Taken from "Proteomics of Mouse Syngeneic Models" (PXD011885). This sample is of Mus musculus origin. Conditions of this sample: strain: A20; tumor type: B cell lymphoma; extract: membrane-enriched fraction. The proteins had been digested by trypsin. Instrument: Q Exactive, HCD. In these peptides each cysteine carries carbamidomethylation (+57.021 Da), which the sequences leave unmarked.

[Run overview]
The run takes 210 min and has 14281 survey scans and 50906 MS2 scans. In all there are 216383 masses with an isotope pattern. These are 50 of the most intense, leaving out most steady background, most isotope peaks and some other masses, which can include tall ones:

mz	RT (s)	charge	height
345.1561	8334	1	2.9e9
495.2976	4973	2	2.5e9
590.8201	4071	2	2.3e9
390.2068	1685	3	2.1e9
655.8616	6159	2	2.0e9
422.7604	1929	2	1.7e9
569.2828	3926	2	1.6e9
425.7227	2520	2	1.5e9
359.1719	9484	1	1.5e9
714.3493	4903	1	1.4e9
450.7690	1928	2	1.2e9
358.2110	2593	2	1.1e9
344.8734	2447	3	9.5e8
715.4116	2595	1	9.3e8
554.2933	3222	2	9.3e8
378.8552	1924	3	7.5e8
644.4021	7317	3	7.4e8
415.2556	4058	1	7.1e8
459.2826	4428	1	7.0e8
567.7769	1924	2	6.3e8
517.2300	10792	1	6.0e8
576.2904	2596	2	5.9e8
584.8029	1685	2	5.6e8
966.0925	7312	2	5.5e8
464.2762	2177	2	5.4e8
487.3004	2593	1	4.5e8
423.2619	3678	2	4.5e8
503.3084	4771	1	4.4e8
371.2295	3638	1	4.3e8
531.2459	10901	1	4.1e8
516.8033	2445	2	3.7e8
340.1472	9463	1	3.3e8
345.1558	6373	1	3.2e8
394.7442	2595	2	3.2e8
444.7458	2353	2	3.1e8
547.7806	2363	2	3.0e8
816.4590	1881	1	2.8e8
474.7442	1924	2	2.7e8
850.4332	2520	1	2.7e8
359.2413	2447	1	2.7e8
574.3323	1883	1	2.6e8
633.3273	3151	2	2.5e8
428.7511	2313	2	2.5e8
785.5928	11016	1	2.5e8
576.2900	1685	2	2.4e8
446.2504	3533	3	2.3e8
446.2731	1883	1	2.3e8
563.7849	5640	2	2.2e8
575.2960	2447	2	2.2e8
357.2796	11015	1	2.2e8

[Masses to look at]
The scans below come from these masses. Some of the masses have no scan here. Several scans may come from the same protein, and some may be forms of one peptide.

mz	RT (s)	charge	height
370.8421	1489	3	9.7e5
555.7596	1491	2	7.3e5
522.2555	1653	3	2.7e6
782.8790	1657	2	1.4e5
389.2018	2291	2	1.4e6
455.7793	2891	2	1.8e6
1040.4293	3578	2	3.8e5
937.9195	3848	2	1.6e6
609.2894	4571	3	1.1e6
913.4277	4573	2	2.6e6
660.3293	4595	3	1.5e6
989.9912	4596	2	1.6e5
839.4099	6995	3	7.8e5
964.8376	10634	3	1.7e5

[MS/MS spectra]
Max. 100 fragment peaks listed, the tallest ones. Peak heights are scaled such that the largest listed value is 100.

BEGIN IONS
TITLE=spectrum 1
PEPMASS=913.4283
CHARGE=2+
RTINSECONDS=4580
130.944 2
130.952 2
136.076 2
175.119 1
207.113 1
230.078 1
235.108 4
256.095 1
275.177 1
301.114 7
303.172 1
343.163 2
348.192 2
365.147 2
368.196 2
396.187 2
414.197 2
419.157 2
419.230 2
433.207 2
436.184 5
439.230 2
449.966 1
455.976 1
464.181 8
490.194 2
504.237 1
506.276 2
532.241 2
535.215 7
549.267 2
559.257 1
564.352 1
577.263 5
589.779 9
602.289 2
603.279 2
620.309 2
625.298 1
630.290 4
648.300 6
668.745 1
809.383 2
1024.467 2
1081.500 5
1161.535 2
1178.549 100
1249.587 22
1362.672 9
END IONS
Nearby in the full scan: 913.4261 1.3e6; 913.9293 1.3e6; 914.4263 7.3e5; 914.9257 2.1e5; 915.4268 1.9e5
Top candidate: GGDYALAPGSQSSEMSLR
Probability correct: 0.98
Other possibilities: -
Annotated peaks:
- y_1+, 175.119
- y_4+, 506.276
- y_7+, 809.383
- y_9+, 1024.467
- y_10+, 1081.500
- y_11+, 1178.549
- y_11++, 589.779
- y_12+, 1249.587
- y_12++, 625.298
- y_13+, 1362.672
- b_3+, 230.078
- b_5+, 464.181
- b_6+, 577.263
- b_7+, 648.300
- y_10-H2O++, 532.241
- b_6-H2O+, 559.257
- b_7-H2O+, 630.290
- a_5+, 436.184
- a_6+, 549.267
- a_7+, 620.309
- int. YA-CO, 207.113
- int. YA, 235.108
- int. YAL, 348.192
- int. YALA, 419.230
- Y immonium, 136.076

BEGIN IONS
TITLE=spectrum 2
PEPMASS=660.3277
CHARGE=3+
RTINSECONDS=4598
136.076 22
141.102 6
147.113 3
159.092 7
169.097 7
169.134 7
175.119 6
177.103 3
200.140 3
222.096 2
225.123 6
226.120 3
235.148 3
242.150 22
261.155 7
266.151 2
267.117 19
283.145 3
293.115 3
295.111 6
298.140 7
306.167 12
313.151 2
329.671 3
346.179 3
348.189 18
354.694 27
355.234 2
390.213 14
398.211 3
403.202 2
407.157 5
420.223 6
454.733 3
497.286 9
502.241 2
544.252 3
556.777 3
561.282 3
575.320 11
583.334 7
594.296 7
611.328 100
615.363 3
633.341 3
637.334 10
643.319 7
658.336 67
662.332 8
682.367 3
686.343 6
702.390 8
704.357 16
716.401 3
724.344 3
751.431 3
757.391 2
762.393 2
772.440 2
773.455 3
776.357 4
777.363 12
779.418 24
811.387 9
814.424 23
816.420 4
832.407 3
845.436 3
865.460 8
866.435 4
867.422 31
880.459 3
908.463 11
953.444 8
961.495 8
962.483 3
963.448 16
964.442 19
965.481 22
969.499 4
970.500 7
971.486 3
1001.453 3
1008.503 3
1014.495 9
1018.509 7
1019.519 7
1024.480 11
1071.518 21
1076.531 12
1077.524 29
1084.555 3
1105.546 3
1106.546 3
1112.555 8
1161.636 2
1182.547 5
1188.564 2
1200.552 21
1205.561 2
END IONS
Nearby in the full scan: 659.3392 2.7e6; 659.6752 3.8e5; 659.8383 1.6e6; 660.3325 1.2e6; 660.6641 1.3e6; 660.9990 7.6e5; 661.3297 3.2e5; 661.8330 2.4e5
Top candidate: GRPSVNPAEGFYENISNK
Probability correct: 0.99
Other possibilities: -
Annotated peaks:
- y_1+, 147.113
- y_2+, 261.155
- y_3+, 348.189
- y_5+, 575.320
- y_6+, 704.357
- y_7+, 867.422
- y_8+, 1014.495
- y_9+, 1071.518
- y_10+, 1200.552
- b_4+, 398.211
- b_5+, 497.286
- b_6+, 611.328
- b_6++, 306.167
- b_7++, 354.694
- b_8+, 779.418
- b_8++, 390.213
- b_9+, 908.463
- b_9++, 454.733
- b_10+, 965.481
- b_11+, 1112.555
- b_11++, 556.777
- y_6-H2O+, 686.343
- y_10-H2O+, 1182.547
- b_6-NH3+, 594.296
- b_7-NH3++, 346.179
- b_8-NH3+, 762.393
- a_6+, 583.334
- a_11+, 1084.555
- int. PA-CO, 141.102
- int. PA, 169.097
- int. YE, 293.115
- int. PAE, 298.140
- int. YEN, 407.157
- Y immonium, 136.076
Likely co-fragmented peptide: GGVSGFGVPPASMR [z=2] - y_1+ 175.119, y_5+ 561.282, y_6+ 658.336, y_8+ 814.424, y_9+ 961.495, y_11+ 1105.546

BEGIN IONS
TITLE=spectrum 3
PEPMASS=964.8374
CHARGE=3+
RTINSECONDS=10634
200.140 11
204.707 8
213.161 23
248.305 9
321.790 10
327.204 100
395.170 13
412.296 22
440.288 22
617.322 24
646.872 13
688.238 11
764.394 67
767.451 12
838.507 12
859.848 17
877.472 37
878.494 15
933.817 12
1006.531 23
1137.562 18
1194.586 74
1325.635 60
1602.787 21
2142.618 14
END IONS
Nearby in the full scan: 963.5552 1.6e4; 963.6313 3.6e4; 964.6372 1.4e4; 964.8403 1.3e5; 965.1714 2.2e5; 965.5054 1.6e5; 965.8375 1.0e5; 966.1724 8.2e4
Top candidate: LVNIPVTTPENLYLMGMELFEEALR
Probability correct: 0.90
Other possibilities: -
Annotated peaks:
- y_5+, 617.322
- y_6+, 764.394
- y_7+, 877.472
- y_8+, 1006.531
- y_9+, 1137.562
- y_10+, 1194.586
- y_11+, 1325.635
- b_2+, 213.161
- b_3+, 327.204
- b_4+, 440.288
- b_8+, 838.507
- a_4+, 412.296

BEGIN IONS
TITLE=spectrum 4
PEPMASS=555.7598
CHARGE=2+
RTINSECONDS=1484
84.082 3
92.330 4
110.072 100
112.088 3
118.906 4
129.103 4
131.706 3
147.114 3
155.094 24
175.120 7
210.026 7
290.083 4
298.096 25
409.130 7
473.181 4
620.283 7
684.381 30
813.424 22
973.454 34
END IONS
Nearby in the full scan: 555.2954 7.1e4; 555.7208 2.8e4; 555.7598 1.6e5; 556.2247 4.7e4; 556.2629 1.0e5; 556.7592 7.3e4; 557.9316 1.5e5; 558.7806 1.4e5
Top candidate: HCEPNQGLR
Probability correct: 0.98
Other possibilities: -
Annotated peaks:
- y_1+, 175.120
- y_6+, 684.381
- y_7+, 813.424
- y_8+, 973.454
- b_2+, 298.096
- b_3-H2O+, 409.130
- int. CE, 290.083
- H immonium, 110.072
- R-NH3 immonium, 112.088

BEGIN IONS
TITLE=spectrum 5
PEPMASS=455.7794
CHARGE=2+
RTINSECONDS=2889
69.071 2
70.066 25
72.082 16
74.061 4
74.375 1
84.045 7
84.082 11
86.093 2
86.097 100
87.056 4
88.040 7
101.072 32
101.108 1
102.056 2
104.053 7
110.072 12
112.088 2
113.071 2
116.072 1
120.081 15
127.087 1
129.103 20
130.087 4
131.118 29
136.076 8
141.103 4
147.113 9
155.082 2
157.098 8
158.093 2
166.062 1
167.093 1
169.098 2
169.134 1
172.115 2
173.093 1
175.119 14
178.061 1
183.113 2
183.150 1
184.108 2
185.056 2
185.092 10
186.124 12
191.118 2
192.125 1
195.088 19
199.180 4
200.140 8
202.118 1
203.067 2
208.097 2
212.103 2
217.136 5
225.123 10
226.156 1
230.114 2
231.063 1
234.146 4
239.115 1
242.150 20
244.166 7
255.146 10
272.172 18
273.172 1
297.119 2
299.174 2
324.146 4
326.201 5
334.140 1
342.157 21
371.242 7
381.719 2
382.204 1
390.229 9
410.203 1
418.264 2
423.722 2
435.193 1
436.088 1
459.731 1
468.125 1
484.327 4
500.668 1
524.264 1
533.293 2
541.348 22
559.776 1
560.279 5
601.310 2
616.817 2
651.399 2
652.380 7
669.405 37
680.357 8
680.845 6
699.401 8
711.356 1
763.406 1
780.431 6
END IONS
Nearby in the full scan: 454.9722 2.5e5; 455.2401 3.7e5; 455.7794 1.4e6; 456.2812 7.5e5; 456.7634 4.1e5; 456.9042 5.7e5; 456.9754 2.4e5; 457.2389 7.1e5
Top candidate: LQQGLVPR
Probability correct: 0.99
Other possibilities: -
Annotated peaks:
- y_1+, 175.119
- y_2+, 272.172
- y_3+, 371.242
- y_4+, 484.327
- y_5+, 541.348
- y_6+, 669.405
- b_2+, 242.150
- y_1-NH3+, 158.093
- y_2-NH3+, 255.146
- y_6-NH3+, 652.380
- y_7-NH3+, 780.431
- b_2-NH3+, 225.123
- b_4-NH3+, 410.203
- int. QGL, 299.174
- P immonium, 70.066
- V immonium, 72.082
- Q-NH3 immonium, 84.045
- L/I immonium, 86.097
- Q immonium, 101.072
- R-NH3 immonium, 112.088

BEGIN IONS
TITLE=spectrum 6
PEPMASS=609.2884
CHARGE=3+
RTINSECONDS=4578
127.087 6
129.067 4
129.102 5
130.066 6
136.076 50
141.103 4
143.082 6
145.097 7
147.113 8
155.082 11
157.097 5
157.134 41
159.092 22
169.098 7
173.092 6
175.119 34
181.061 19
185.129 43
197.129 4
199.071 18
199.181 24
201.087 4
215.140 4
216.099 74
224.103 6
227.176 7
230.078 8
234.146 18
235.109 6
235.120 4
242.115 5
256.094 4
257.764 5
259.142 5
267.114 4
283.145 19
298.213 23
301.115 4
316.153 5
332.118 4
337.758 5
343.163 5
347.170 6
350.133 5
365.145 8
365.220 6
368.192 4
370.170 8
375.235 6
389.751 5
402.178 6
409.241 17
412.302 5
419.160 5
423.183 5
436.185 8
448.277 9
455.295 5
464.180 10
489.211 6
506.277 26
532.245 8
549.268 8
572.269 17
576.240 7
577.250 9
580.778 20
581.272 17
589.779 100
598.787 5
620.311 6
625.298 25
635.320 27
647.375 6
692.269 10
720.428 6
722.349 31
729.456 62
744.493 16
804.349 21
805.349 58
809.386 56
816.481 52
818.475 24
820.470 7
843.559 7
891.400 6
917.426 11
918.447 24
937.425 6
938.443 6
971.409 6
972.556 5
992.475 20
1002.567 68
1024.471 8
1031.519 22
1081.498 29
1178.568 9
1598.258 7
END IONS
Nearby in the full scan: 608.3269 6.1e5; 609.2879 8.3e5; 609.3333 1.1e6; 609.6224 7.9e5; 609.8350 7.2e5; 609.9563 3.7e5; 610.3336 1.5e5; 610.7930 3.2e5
The same neutral mass as scan 1, at another charge and at about the same time. Shared peaks include that scan's b_5+, y_1+, y_4+, y_7+, y_9+, y_10+, y_11++ and y_12++.
Top candidate: GGDYALAPGSQSSEMSLR
Probability correct: 0.99
Other possibilities: -
Annotated peaks:
- y_1+, 175.119
- y_3+, 375.235
- y_4+, 506.277
- y_5+, 635.320
- y_6+, 722.349
- y_7+, 809.386
- y_9+, 1024.471
- y_10+, 1081.498
- y_11++, 589.779
- y_12++, 625.298
- b_3+, 230.078
- b_5+, 464.180
- y_10-H2O++, 532.245
- y_11-H2O++, 580.778
- a_5+, 436.185
- int. PGS-H2O, 224.103
- int. PGS, 242.115
- int. PGSQ, 370.170
- Y immonium, 136.076
Likely co-fragmented peptide: SQWSPALTISK [z=2] - y_1+ 147.113, b_2+ 216.099, y_2+ 234.146, b_3+ 402.178, y_4+ 448.277, b_4+ 489.211, y_7+ 729.456, y_8+ 816.481, y_9+ 1002.567

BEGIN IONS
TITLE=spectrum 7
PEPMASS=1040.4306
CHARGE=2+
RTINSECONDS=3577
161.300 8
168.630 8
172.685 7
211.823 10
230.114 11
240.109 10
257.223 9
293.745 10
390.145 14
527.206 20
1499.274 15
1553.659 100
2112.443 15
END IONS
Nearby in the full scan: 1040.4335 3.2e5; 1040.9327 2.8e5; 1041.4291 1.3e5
Top candidate: TQCHPCDSGEFSAQWNR
Probability correct: 0.60
Other possibilities: -
Annotated peaks:
- y_13+, 1553.659
- b_2+, 230.114
- b_3+, 390.145
- b_4+, 527.206

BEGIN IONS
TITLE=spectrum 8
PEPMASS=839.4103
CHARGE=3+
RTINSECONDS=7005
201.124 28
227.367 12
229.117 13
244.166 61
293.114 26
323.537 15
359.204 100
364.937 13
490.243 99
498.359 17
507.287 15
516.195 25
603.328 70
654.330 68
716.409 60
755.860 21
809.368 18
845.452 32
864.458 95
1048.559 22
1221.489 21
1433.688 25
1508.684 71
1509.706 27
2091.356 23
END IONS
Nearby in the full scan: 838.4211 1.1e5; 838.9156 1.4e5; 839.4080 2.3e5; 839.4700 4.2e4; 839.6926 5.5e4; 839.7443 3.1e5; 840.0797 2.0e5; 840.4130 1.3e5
Top candidate: FPSPPQPLPSTDDEYELLMPSR
Probability correct: 0.90
Other possibilities: -
Annotated peaks:
- y_3+, 359.204
- y_4+, 490.243
- y_5+, 603.328
- y_6+, 716.409
- y_7+, 845.452
- b_6+, 654.330
- b_8+, 864.458
- b_14+, 1508.684
- int. EY, 293.114
- int. PSTDD, 516.195

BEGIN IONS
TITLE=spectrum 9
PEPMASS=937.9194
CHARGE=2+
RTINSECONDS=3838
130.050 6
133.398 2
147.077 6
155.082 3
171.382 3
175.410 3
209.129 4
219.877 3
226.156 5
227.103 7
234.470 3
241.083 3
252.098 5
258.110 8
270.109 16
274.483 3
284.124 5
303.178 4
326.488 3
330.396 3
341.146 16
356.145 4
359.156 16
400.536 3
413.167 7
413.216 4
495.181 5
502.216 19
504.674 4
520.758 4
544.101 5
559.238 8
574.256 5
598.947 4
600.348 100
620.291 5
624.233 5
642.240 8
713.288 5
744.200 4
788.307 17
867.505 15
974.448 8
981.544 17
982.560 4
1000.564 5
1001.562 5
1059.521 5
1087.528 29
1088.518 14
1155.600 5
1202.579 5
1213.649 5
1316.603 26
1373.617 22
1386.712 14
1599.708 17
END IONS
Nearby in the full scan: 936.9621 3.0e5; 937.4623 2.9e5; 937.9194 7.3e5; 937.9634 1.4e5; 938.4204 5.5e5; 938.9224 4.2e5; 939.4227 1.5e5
Top candidate: KPCPYEQALGGDGPEEQ
Probability correct: 0.90
Other possibilities: -
Annotated peaks:
- y_1+, 147.077
- y_4+, 502.216
- y_5+, 559.238
- y_8+, 788.307
- b_2+, 226.156
- b_8+, 974.448
- b_9+, 1087.528
- b_12+, 1316.603
- b_13+, 1373.617
- b_15+, 1599.708
- y_1-NH3+, 130.050
- y_2-H2O+, 258.110
- b_2-NH3+, 209.129
- int. DGP, 270.109
- int. GPE, 284.124
- int. PEE, 356.145
- int. GPEE, 413.167

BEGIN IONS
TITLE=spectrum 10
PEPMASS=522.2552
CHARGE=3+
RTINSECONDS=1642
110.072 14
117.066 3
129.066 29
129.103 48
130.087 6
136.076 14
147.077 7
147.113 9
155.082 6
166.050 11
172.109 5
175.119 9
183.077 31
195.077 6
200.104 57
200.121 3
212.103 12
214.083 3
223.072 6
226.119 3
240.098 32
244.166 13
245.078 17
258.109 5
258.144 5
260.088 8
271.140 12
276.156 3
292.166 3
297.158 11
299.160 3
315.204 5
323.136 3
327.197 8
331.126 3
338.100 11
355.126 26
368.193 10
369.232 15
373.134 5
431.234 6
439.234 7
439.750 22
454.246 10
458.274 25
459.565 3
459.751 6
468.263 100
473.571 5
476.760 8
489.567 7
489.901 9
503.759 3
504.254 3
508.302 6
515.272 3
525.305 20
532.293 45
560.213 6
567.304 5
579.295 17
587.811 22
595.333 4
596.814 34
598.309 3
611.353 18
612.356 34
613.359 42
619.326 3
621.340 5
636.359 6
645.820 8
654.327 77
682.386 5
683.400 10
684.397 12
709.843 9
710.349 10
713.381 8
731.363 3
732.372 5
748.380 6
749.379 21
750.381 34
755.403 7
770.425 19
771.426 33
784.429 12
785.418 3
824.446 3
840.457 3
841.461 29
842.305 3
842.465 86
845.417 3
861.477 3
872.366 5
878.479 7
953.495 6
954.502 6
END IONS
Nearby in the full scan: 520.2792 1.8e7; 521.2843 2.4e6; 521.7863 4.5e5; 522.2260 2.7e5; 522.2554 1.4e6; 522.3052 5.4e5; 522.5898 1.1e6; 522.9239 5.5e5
Top candidate: EQDEQGPQQRPPR
Probability correct: 0.99
Other possibilities: -
Annotated peaks:
- y_1+, 175.119
- y_5++, 327.197
- y_7++, 439.750
- y_8++, 468.263
- y_9++, 532.293
- y_10++, 596.814
- y_11++, 654.327
- b_2+, 258.109
- b_3+, 373.134
- y_4-NH3+, 508.302
- y_5-NH3+, 636.359
- y_7-NH3+, 861.477
- y_8-NH3++, 459.751
- y_10-H2O++, 587.811
- y_11-NH3++, 645.820
- y_12-NH3++, 709.843
- b_2-H2O+, 240.098
- b_3-H2O+, 355.126
- y_12-NH3++ 13C, 710.349

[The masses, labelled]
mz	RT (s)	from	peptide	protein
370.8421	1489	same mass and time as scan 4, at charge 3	HCEPNQGLR	Cd40
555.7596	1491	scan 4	HCEPNQGLR	Cd40
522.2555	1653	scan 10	EQDEQGPQQRPPR	Unc93b1
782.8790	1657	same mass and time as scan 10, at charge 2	EQDEQGPQQRPPR	Unc93b1
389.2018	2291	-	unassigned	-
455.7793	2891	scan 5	LQQGLVPR	Unc93b1
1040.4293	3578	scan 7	TQCHPCDSGEFSAQWNR (uncertain)	Cd40, if the peptide is right
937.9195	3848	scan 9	KPCPYEQALGGDGPEEQ	Unc93b1
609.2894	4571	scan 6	GGDYALAPGSQSSEMSLR	H2-D1 (or a close relative)
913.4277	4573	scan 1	GGDYALAPGSQSSEMSLR	H2-D1 (or a close relative)
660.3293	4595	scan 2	GRPSVNPAEGFYENISNK	Gcsam
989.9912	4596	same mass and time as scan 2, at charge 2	GRPSVNPAEGFYENISNK	Gcsam
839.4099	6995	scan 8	FPSPPQPLPSTDDEYELLMPSR	Gcsam
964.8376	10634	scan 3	LVNIPVTTPENLYLMGMELFEEALR	Miga1

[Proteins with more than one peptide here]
- Scans 2 and 8: 2 peptides of Germinal center-associated signaling and motility protein (Gcsam, Q6RFH4). These scans cover residues 99-116 and 136-157 of its 181 residues.
- Scans 5, 9 and 10: 3 peptides of Protein unc-93 homolog B1 (Unc93b1, Q8VCW4). These scans cover residues 198-210, 518-525 and 582-598 of its 598 residues.